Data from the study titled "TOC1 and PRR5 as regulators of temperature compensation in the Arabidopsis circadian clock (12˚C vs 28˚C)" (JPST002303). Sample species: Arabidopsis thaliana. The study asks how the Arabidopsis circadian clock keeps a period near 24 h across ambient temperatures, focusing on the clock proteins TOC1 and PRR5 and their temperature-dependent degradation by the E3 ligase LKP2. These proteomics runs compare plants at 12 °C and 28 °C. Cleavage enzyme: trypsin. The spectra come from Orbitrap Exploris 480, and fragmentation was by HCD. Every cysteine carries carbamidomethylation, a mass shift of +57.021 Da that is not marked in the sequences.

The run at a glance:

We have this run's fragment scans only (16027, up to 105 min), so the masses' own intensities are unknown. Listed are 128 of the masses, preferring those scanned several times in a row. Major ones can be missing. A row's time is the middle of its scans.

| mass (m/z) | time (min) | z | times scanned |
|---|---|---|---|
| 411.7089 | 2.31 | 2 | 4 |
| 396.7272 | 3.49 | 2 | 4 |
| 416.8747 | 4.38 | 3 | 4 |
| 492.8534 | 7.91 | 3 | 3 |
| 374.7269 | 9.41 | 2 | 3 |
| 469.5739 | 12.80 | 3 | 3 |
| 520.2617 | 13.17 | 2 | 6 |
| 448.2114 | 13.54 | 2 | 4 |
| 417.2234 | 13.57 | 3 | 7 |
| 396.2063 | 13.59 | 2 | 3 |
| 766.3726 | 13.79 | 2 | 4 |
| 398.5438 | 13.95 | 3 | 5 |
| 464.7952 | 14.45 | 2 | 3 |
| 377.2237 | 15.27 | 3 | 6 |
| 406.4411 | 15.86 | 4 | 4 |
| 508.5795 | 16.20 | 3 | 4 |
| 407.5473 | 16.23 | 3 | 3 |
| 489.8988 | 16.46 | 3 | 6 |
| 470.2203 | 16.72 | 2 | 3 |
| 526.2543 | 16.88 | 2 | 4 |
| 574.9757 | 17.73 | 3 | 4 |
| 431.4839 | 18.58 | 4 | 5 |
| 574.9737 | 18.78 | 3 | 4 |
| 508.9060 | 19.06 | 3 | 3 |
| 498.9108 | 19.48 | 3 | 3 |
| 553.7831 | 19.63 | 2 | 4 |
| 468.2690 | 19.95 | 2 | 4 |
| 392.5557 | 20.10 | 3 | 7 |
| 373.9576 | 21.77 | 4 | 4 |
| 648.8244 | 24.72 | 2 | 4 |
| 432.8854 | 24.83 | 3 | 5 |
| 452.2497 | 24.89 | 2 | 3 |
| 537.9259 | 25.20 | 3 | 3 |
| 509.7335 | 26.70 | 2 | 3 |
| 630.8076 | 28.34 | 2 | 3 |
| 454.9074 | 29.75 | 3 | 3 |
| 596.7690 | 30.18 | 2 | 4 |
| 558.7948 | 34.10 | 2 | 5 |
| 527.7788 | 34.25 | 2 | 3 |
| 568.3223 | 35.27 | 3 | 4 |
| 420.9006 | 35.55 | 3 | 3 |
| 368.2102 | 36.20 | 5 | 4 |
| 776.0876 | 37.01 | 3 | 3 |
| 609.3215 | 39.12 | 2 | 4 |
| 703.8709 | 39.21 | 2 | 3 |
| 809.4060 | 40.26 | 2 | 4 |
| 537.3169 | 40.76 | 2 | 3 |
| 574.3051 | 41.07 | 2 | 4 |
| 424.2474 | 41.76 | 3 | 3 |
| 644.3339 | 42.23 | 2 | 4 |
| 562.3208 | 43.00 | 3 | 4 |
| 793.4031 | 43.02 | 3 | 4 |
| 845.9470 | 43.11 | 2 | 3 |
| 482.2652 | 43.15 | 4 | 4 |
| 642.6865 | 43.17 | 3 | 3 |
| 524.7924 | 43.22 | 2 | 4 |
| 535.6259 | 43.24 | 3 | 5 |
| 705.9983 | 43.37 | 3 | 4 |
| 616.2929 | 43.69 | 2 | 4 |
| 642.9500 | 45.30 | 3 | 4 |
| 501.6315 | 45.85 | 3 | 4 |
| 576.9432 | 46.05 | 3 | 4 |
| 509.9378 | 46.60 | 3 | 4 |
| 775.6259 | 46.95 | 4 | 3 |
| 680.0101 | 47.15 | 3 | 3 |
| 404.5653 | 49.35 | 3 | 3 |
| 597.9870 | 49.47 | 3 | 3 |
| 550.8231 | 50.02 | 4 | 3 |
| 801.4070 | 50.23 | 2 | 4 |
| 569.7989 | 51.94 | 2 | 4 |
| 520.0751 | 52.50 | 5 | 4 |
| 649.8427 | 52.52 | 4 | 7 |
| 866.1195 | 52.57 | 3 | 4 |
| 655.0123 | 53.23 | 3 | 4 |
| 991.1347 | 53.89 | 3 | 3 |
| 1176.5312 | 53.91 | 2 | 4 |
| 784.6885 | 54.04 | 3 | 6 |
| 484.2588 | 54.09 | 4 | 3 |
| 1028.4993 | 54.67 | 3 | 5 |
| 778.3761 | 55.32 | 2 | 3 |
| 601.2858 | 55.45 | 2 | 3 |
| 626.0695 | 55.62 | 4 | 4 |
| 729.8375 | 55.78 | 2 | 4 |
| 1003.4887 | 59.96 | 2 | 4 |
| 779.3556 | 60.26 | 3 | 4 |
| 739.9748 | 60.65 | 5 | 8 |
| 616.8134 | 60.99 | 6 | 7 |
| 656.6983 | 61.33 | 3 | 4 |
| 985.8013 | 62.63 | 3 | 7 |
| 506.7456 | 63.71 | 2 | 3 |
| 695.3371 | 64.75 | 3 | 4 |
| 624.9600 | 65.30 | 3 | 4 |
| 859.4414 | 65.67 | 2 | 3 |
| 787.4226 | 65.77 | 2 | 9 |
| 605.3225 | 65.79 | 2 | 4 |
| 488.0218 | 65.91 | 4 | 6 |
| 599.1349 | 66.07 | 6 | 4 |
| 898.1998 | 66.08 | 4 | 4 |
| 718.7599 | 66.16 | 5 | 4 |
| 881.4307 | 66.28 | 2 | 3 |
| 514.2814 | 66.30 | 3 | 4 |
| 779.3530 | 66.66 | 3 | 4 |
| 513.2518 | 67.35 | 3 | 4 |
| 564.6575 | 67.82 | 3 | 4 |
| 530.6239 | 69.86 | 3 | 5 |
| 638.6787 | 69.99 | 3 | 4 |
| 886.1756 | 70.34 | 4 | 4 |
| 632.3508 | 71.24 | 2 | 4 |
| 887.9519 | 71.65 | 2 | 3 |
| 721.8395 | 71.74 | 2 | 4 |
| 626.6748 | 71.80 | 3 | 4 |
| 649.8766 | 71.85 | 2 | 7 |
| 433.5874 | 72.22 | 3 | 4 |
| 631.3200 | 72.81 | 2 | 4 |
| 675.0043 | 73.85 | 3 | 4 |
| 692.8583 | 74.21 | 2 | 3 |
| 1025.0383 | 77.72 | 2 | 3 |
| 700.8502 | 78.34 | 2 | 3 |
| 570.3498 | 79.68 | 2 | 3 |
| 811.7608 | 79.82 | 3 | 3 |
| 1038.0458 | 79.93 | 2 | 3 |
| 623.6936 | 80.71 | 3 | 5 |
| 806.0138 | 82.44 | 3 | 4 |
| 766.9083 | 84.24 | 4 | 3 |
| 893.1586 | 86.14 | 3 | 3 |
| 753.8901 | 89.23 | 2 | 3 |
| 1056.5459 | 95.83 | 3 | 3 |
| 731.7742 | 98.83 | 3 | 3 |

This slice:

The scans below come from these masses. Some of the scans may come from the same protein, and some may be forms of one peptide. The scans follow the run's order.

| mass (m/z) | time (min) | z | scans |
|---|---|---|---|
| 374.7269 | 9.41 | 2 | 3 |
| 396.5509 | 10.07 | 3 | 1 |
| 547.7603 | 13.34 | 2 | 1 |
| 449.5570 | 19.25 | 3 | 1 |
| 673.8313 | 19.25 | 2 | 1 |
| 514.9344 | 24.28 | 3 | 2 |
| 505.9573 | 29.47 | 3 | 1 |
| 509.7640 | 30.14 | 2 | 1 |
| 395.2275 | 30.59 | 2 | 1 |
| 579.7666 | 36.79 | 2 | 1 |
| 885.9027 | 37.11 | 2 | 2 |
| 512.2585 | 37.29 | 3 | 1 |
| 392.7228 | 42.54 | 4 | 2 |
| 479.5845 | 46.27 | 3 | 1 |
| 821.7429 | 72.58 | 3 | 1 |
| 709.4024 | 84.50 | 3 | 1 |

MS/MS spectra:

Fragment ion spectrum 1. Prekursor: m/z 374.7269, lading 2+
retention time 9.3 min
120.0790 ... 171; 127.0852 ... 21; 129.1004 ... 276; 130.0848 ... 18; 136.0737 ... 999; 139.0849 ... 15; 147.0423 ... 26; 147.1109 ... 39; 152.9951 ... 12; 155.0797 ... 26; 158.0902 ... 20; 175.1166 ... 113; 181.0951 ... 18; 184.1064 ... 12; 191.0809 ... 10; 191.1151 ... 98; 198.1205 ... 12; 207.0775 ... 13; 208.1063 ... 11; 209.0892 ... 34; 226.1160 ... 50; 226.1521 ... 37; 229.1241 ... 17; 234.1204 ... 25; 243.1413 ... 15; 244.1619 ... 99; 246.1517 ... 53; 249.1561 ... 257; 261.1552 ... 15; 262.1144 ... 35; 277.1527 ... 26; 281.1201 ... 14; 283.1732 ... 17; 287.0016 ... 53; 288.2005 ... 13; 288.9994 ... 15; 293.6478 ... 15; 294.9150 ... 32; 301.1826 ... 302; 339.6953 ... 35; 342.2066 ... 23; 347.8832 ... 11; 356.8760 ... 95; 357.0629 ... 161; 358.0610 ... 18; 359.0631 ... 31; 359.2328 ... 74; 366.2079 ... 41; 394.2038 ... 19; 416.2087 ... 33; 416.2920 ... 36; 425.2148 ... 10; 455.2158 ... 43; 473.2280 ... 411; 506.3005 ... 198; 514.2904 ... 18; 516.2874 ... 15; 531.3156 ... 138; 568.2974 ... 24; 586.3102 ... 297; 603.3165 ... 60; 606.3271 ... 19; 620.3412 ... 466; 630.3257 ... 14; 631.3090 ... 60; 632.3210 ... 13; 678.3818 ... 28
Leading candidate: none found

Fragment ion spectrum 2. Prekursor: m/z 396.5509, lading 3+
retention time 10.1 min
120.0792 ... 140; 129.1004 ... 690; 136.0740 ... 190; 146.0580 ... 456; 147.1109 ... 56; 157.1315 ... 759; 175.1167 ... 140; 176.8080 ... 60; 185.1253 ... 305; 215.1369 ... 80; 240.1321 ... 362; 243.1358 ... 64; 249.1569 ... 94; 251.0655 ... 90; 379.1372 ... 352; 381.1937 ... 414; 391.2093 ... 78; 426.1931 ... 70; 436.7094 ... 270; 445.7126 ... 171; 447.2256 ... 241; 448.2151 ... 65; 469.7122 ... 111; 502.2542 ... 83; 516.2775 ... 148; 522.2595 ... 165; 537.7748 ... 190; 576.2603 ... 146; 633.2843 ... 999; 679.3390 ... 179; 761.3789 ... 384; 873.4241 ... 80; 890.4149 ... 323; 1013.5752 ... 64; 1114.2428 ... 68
Leading candidate: LAIEKGESQGR (secure)
Source protein: TOG domain-containing protein (AN1_LOCUS22780, A0A654G2K9)
What each peak is:
- a2, 157.13
- y1, 175.12
- b2, 185.13
- y7++, 381.19
- y8-H2O++, 436.71
- y8++, 445.71
- y4, 447.23
- y9++, 502.25
- y10++, 537.77
- y5, 576.26
- y6, 633.28
- y7, 761.38
- y8, 890.41

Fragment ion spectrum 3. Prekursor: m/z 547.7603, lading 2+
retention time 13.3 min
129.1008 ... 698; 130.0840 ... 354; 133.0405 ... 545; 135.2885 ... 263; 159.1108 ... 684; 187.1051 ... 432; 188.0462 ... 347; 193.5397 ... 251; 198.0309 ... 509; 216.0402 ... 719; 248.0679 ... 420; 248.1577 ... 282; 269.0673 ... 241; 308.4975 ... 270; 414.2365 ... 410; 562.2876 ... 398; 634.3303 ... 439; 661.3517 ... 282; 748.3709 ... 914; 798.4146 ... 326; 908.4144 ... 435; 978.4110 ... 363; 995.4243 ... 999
Leading candidate: VSCNSADLTK (probable)
Source protein: E3 ubiquitin-protein ligase PRT6 (PRT6, F4KCC2)
What each peak is:
- y1-H2O, 129.10
- y1-NH3, 130.08
- immonium C(cam), 133.04
- a2, 159.11
- b2, 187.11
- y2, 248.16
- y6, 634.33
- y7, 748.37
- y8, 908.41
- y9-NH3, 978.41
- y9, 995.42

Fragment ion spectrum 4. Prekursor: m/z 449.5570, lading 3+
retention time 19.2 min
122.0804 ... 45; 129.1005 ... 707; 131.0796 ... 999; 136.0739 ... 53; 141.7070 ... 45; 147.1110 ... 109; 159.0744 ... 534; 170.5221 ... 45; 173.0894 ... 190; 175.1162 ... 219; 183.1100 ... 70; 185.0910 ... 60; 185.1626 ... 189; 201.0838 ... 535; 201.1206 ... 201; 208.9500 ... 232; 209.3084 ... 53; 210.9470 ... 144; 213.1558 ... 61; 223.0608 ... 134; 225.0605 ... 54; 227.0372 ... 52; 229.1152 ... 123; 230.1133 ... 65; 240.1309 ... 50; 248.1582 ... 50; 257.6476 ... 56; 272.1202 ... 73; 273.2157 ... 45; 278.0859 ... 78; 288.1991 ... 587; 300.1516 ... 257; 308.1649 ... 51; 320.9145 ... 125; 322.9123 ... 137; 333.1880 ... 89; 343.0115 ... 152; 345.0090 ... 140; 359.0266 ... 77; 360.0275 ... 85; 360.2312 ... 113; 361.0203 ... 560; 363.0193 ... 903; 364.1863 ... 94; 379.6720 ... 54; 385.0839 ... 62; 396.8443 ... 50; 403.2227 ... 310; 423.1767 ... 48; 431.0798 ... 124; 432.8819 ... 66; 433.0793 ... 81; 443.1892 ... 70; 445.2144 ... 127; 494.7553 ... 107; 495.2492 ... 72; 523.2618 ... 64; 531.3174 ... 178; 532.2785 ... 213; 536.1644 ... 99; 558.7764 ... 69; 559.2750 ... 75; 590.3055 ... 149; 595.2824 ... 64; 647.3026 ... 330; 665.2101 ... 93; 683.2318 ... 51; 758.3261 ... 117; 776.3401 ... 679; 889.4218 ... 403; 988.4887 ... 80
Leading candidate: SAAEVIEDGDRGK (secure)
Source protein: E3 ubiquitin-protein ligase PRT6 (PRT6, F4KCC2)
What each peak is:
- y1-H2O, 129.10
- a2, 131.08
- y1, 147.11
- b2, 159.07
- b3, 230.11
- int AAE, 272.12
- int AEV, 300.15
- y3, 360.23
- y7-H2O++, 379.67
- y8++, 445.21
- y9++, 494.76
- y5, 532.28
- y10++, 559.28
- y6, 647.30
- y7-H2O, 758.33
- y7, 776.34
- y8, 889.42
- y9, 988.49

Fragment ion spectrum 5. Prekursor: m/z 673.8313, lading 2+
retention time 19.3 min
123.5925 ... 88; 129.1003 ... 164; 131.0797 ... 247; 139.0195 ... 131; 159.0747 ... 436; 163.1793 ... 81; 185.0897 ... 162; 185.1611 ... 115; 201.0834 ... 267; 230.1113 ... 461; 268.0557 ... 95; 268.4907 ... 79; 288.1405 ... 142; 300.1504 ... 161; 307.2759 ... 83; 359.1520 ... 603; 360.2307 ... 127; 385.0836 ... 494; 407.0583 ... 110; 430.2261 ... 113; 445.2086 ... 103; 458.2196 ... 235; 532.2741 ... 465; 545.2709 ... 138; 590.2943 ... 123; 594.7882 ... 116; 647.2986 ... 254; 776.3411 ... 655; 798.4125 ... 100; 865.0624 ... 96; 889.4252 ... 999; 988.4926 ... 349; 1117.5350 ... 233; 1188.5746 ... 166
Same neutral mass as scan 4, at another charge and at about the same time. Shared peaks include that scan's b2, b3, y3, y5, y6, y7, y8 and y9.
Leading candidate: SAAEVIEDGDRGK (secure)
Source protein: E3 ubiquitin-protein ligase PRT6 (PRT6, F4KCC2)
What each peak is:
- y1-H2O, 129.10
- a2, 131.08
- b2, 159.07
- int AE, 201.08
- b3, 230.11
- int AEV, 300.15
- b4, 359.15
- y3, 360.23
- a5, 430.23
- b5, 458.22
- y5, 532.27
- y11++, 594.79
- y6, 647.30
- y7, 776.34
- y8, 889.43
- y9, 988.49
- y10, 1117.54
- y11, 1188.57

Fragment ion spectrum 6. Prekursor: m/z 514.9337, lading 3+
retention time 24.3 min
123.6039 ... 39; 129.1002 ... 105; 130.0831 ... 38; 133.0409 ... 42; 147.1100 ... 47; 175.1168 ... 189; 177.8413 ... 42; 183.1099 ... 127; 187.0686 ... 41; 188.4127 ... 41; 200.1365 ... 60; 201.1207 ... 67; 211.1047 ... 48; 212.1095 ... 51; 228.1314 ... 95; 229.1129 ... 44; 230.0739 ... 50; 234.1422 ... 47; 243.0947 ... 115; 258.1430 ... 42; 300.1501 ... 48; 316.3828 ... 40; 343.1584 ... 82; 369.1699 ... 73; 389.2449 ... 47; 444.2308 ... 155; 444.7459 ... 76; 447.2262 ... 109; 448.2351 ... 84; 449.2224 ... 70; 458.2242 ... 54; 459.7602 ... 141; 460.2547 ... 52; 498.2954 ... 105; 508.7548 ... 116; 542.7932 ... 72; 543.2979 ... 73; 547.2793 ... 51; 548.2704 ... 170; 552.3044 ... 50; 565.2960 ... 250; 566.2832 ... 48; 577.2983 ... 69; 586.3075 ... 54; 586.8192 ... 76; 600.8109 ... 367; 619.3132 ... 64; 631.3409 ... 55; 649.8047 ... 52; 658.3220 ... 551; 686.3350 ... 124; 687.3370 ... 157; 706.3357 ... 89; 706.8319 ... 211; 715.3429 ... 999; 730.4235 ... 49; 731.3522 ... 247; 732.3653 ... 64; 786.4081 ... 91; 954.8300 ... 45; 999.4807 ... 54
Leading candidate: INDALERPSPSTSR (secure)
Source protein: Casein kinase II subunit beta-1 (CKB1, P40228)
What each peak is:
- y1, 175.12
- int DA, 187.07
- a2, 200.14
- b2-NH3, 211.10
- b2, 228.13
- int ND, 230.07
- int DAL, 300.15
- b3, 343.16
- int PSPS, 369.17
- y8++, 444.23
- y9++, 508.75
- y5, 547.28
- y10++, 565.30
- y11++, 600.81
- y12-NH3++, 649.80
- y12++, 658.32
- y13-H2O++, 706.34
- y13-NH3++, 706.83
- y13++, 715.34
- y7, 731.35
- y9-NH3, 999.48

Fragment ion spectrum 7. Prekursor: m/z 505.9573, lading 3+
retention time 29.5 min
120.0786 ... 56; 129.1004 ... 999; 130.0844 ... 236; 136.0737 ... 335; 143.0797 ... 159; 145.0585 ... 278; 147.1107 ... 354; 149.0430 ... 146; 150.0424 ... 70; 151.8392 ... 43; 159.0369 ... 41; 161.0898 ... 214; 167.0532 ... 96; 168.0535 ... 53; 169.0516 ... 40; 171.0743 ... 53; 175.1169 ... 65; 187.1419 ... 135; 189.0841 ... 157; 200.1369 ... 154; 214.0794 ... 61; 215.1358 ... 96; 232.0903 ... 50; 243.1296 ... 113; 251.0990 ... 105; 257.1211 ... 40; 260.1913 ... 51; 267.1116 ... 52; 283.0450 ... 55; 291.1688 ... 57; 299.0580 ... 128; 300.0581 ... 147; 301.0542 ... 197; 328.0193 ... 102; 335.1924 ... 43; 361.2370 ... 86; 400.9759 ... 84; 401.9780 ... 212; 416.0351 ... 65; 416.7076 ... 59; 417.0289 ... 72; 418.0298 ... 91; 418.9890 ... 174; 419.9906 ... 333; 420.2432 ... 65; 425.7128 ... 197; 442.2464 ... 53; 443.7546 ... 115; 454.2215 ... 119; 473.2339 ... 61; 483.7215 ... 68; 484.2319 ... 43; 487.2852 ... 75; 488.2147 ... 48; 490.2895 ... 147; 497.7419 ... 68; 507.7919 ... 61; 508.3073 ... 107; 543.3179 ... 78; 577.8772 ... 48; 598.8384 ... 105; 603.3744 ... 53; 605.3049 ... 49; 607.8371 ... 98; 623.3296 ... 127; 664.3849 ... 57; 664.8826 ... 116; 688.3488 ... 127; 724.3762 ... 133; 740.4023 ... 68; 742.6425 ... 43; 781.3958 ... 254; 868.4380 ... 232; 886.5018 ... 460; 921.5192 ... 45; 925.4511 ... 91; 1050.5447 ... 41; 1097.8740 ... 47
Leading candidate: STLEAKPWISQKK (secure)
Source protein: Small ribosomal subunit protein cS23z (At1g68590, Q9SX22)
What each peak is:
- y1-H2O, 129.10
- y1-NH3, 130.08
- y1, 147.11
- a2, 161.09
- b2-H2O, 171.07
- b2, 189.08
- y7++, 443.75
- b5-H2O, 484.23
- y4, 490.29
- y9++, 543.32
- y10-H2O++, 598.84
- y5, 603.37
- y10++, 607.84
- y11++, 664.38
- int PWISQK, 740.40
- y7, 886.50

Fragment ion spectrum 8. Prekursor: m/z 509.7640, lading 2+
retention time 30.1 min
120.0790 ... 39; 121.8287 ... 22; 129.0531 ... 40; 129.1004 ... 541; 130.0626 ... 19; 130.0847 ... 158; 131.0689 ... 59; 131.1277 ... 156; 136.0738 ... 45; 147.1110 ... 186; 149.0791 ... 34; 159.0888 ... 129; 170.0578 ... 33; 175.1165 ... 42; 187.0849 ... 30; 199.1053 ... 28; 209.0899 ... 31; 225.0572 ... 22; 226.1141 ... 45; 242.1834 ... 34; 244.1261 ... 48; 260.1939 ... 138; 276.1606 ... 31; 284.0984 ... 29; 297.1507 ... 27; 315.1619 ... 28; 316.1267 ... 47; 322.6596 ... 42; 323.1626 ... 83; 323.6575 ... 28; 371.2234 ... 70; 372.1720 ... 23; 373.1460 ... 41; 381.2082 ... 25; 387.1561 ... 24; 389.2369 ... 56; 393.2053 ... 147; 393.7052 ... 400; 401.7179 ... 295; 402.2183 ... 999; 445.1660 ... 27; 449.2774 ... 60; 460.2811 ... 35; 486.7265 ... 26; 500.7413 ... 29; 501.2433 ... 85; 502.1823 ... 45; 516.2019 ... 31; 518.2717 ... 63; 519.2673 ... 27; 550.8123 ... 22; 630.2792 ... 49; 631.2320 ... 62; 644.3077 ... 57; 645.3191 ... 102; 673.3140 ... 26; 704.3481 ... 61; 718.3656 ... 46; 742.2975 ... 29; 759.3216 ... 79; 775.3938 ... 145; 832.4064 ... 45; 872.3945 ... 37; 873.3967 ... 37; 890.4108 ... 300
Leading candidate: KDAWEELK (secure)
Source protein: Small ribosomal subunit protein cS23z (At1g68590, Q9SX22) (or a close relative)
What each peak is:
- y1-H2O, 129.10
- y1-NH3, 130.08
- y1, 147.11
- immonium W, 159.09
- b2-H2O, 226.11
- y2-H2O, 242.18
- b2, 244.13
- y2, 260.19
- b3-H2O, 297.15
- b3, 315.16
- y3-H2O, 371.22
- int EEL, 372.17
- int DAW, 373.15
- y3, 389.24
- int WEE, 445.17
- b4, 501.24
- int AWEE, 516.20
- y4, 518.27
- b5, 630.28
- y5, 704.35
- b6-NH3, 742.30
- b6, 759.32
- y6, 775.39
- b7, 872.39
- y7-NH3, 873.40
- y7, 890.41

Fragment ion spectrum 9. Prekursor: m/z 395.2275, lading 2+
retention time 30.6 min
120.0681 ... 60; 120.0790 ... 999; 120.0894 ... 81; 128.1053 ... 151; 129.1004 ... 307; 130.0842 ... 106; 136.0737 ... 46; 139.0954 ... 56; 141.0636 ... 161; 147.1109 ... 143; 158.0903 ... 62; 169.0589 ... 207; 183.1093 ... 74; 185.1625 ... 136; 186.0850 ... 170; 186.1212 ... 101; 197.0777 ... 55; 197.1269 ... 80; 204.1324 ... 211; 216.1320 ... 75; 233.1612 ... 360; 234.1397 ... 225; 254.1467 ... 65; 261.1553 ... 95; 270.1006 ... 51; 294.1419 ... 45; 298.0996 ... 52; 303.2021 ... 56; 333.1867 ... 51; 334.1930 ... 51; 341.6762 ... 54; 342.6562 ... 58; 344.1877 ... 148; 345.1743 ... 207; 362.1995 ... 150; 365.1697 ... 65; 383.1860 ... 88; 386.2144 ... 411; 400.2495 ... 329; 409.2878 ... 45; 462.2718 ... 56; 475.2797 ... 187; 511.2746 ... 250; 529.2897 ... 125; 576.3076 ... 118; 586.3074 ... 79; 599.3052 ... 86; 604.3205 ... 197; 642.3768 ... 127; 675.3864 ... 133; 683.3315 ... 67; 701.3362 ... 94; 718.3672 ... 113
Leading candidate: FLEPVGK (secure)
Source protein: hypothetical protein (At2g36835, A0A178VTC0)
What each peak is:
- immonium F, 120.08
- y1-H2O, 129.10
- y1-NH3, 130.08
- y1, 147.11
- y2-H2O, 186.12
- y2, 204.13
- a2, 233.16
- int PVG, 254.15
- b2, 261.16
- y3, 303.20
- a3, 362.20
- int EPVG, 383.19
- precursor-H2O++, 386.21
- y4, 400.25
- y5-H2O, 511.27
- y5, 529.29
- b5, 586.31
- y6, 642.38

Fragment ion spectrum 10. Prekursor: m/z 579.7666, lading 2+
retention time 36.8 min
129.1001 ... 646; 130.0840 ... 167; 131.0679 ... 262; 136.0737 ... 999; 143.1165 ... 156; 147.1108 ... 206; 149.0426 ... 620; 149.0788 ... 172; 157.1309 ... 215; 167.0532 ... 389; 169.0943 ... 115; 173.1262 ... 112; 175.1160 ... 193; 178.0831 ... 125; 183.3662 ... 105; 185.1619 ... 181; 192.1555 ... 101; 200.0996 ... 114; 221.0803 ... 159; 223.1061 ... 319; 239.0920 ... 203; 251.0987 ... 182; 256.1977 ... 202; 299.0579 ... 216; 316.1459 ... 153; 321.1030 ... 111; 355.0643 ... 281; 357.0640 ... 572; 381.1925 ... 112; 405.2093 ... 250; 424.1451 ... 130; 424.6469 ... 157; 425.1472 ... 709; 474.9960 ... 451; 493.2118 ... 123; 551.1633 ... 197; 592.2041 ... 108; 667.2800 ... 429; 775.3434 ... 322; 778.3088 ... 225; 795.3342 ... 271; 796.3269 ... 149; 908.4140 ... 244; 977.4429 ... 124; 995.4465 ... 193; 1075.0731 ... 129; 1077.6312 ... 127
Leading candidate: YSLQSSCWK (secure)
Source protein: E3 ubiquitin-protein ligase PRT6 (PRT6, F4KCC2)
What each peak is:
- y1-H2O, 129.10
- y1-NH3, 130.08
- immonium Y, 136.07
- y1, 147.11
- a2, 223.11
- b2, 251.10
- y3, 493.21
- y5, 667.28
- y6-NH3, 778.31
- y6, 795.33
- y7, 908.41
- y8-H2O, 977.44
- y8, 995.45

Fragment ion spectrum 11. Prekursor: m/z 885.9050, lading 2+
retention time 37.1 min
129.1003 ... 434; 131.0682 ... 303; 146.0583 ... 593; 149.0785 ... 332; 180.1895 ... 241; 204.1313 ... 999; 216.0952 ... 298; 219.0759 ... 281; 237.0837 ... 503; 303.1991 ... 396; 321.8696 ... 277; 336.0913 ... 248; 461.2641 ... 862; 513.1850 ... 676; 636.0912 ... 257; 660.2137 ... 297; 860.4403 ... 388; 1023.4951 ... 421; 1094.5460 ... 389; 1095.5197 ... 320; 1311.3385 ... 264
Leading candidate: QSENAM[+15.9949]AYDNAVSAVGK (probable)
Source protein: TOG domain-containing protein (AN1_LOCUS22780, A0A654G2K9)
What each peak is:
- y1-H2O, 129.10
- y2, 204.13
- b2, 216.10
- int AM[+15.9949], 219.08
- y3, 303.20
- y5, 461.26
- b5-NH3, 513.19
- b6-NH3, 660.21
- y9, 860.44
- y10, 1023.50
- y11, 1094.55

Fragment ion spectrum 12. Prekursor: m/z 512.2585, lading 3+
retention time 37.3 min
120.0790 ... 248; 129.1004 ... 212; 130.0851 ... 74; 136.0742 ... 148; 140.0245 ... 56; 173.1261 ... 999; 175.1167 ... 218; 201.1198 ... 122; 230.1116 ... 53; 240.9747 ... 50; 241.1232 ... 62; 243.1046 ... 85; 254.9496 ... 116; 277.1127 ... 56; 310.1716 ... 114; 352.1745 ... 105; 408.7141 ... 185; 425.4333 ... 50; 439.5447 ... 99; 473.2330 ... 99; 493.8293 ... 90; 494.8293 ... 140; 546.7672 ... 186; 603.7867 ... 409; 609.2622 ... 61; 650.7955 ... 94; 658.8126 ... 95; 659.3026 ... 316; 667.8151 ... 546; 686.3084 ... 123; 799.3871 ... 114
Leading candidate: SLQNFEIGGERER (secure)
Source protein: Fumarate hydratase 1, mitochondrial (FUM1, P93033)
What each peak is:
- immonium F, 120.08
- a2, 173.13
- y1, 175.12
- b2, 201.12
- int QN, 243.10
- int FE, 277.11
- y6++, 352.17
- y7++, 408.71
- y8++, 473.23
- y9++, 546.77
- y10++, 603.79
- y11-H2O++, 658.81
- y11-NH3++, 659.30
- y11++, 667.82
- y6-NH3, 686.31
- y7-NH3, 799.39

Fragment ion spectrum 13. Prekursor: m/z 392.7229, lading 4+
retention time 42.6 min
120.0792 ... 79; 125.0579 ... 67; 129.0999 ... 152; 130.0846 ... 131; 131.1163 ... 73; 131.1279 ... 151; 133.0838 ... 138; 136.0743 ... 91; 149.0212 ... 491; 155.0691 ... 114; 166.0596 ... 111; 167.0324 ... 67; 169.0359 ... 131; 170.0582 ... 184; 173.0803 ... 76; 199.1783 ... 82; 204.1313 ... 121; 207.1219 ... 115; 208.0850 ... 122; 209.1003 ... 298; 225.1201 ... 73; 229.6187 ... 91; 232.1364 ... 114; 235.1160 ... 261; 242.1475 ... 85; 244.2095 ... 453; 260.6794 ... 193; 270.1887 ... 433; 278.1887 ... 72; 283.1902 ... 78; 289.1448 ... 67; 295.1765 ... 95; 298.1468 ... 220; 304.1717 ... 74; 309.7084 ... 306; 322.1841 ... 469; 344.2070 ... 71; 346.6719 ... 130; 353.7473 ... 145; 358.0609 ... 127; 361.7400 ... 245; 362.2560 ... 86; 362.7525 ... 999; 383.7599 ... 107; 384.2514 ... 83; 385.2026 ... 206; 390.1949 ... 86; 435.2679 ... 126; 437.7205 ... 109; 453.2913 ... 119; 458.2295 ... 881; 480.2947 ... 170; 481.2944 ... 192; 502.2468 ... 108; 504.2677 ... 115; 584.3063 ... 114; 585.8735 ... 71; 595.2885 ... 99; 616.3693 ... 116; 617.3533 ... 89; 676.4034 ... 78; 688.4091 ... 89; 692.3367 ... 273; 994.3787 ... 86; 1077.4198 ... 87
Leading candidate: LAHLLQLSPHPEGR (secure)
Source protein: TOG domain-containing protein (AN1_LOCUS22780, A0A654G2K9)
What each peak is:
- y4++, 229.62
- y2, 232.14
- y5-H2O++, 289.14
- y5++, 298.15
- b3-H2O, 304.17
- b3, 322.18
- y6++, 346.67
- b4, 435.27
- y8-H2O++, 437.72
- y4, 458.23
- y9-NH3++, 502.25
- y5, 595.29
- b6, 676.40
- y6, 692.34

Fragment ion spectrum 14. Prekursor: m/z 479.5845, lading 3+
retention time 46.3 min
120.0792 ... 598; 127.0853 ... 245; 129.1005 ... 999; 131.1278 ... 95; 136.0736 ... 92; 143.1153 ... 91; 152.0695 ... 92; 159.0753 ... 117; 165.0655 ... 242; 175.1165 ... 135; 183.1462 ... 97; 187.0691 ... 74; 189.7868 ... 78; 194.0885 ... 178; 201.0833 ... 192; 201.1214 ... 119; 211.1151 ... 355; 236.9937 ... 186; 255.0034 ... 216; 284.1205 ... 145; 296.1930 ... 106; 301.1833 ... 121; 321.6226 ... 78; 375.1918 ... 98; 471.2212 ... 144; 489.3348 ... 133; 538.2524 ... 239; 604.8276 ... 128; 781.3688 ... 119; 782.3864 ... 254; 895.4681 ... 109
Leading candidate: unassigned

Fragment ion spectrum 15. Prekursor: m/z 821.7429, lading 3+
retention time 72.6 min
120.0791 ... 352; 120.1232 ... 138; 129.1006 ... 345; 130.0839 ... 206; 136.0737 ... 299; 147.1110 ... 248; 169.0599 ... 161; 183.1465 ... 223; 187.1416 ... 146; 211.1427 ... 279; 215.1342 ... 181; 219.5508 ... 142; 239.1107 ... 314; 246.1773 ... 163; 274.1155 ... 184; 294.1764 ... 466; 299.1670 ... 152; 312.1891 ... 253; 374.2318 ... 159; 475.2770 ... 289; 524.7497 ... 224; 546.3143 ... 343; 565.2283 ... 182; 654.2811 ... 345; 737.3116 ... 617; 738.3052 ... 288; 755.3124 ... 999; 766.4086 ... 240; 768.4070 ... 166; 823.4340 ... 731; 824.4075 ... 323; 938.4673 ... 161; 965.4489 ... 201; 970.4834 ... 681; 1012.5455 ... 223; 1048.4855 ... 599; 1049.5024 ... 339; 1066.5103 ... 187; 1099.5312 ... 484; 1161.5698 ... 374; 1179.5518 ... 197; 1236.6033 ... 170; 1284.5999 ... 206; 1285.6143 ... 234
Leading candidate: THTQDATPLTLGQEFGGYATQVK (secure)
Source protein: Fumarate hydratase 1, mitochondrial (FUM1, P93033)
What each peak is:
- immonium F, 120.08
- y1-H2O, 129.10
- y1-NH3, 130.08
- immonium Y, 136.07
- y1, 147.11
- int PL-CO, 183.15
- int LT-CO, 187.14
- int PL, 211.14
- int LT, 215.13
- b2, 239.11
- y2, 246.18
- int TPL-H2O, 294.18
- int LGQ, 299.17
- int TPL, 312.19
- y3, 374.23
- y4, 475.28
- b10-H2O++, 524.75
- y5, 546.31
- b5-H2O, 565.23
- b6, 654.28
- b7-H2O, 737.31
- b7-NH3, 738.31
- b7, 755.31
- y7, 766.41
- y8, 823.43
- b9, 965.45
- y9, 970.48
- b10-H2O, 1048.49
- b10-NH3, 1049.50
- b10, 1066.51
- y10, 1099.53
- b11-H2O, 1161.57
- b12, 1236.60
- y12, 1284.60
- y12 iso1, 1285.61

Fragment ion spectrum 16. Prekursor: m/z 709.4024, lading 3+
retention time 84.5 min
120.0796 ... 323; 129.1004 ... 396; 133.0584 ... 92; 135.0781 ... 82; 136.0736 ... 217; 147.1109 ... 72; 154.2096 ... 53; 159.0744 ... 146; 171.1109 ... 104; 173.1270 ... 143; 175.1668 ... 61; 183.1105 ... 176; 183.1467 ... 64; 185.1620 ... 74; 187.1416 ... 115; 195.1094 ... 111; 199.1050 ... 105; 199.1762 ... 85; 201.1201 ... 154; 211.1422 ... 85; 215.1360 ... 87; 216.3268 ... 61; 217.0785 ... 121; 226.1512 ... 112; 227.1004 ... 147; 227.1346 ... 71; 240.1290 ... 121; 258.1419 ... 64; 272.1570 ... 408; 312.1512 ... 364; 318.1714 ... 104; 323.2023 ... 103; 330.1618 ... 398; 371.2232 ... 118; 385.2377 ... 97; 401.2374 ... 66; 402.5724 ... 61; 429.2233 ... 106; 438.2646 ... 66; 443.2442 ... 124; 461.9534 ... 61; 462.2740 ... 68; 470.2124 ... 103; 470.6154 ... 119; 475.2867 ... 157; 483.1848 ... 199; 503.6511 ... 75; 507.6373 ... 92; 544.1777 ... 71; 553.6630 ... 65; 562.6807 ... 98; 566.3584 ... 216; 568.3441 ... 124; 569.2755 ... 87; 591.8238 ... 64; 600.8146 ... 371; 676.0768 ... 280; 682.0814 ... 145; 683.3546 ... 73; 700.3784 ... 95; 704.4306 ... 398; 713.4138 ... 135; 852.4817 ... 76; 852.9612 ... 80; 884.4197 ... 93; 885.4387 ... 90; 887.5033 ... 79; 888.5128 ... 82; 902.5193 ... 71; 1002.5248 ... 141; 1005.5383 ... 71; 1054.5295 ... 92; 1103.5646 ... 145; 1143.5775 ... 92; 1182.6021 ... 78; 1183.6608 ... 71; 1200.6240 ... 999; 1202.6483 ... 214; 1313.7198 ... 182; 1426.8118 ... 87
Leading candidate: ISELVSALLPTDDDVKLGLK (probable)
Source protein: E3 ubiquitin-protein ligase PRT6 (PRT6, F4KCC2)
What each peak is:
- y1-H2O, 129.10
- y1, 147.11
- a2, 173.13
- b2-H2O, 183.11
- b2, 201.12
- int VSA-H2O, 240.13
- int VSA, 258.14
- int SAL, 272.16
- b3-H2O, 312.15
- b3, 330.16
- int LVSA, 371.22
- int SALL, 385.24
- b4, 443.24
- int PTDDD, 544.18
- y11-H2O++, 591.82
- y11++, 600.81
- b7, 700.38
- y8, 887.50
- y8 iso1, 888.51
- y9, 1002.52
- y10, 1103.56
- y11-H2O, 1182.60
- y11, 1200.62
- y12, 1313.72
- y13, 1426.81

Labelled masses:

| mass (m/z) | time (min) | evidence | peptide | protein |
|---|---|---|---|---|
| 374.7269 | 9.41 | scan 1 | unknown | - |
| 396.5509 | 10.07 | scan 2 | LAIEKGESQGR | TOG domain-containing protein (A0A654G2K9) |
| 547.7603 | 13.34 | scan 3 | VSCNSADLTK | PRT6 |
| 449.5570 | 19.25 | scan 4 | SAAEVIEDGDRGK | PRT6 |
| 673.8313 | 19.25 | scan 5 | SAAEVIEDGDRGK | PRT6 |
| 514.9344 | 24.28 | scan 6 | INDALERPSPSTSR | CKB1 |
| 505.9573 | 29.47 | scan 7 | STLEAKPWISQKK | At1g68590 |
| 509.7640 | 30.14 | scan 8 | KDAWEELK | At1g68590 (or a close relative) |
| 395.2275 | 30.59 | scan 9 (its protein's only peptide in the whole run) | FLEPVGK | hypothetical protein (A0A178VTC0) (rests on one peptide) |
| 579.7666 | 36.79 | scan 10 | YSLQSSCWK | PRT6 |
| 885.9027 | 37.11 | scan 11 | QSENAM[+15.9949]AYDNAVSAVGK | TOG domain-containing protein (A0A654G2K9) |
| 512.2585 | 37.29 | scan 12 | SLQNFEIGGERER | FUM1 |
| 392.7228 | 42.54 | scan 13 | LAHLLQLSPHPEGR | TOG domain-containing protein (A0A654G2K9) |
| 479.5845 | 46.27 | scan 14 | unknown | - |
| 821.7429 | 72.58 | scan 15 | THTQDATPLTLGQEFGGYATQVK | FUM1 |
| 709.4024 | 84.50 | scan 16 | ISELVSALLPTDDDVKLGLK | PRT6 |

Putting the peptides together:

- Scans 2, 11 and 13: 3 peptides of TOG domain-containing protein (AN1_LOCUS22780, A0A654G2K9). These scans cover residues 61-74, 747-757 and 981-997 of its 1116 residues.
- Scans 3, 4, 5, 10 and 16: 4 peptides of E3 ubiquitin-protein ligase PRT6 (PRT6, F4KCC2). These scans cover residues 49-68, 660-669, 922-930 and 1489-1501 of its 2006 residues.
- Scans 7 and 8: 2 peptides of Small ribosomal subunit protein cS23z (At1g68590, Q9SX22). These scans cover residues 121-141 of its 166 residues. 1 of the peptides could also come from a close relative.
- Scans 12 and 15: 2 peptides of Fumarate hydratase 1, mitochondrial (FUM1, P93033). These scans cover residues 57-69 and 215-237 of its 492 residues.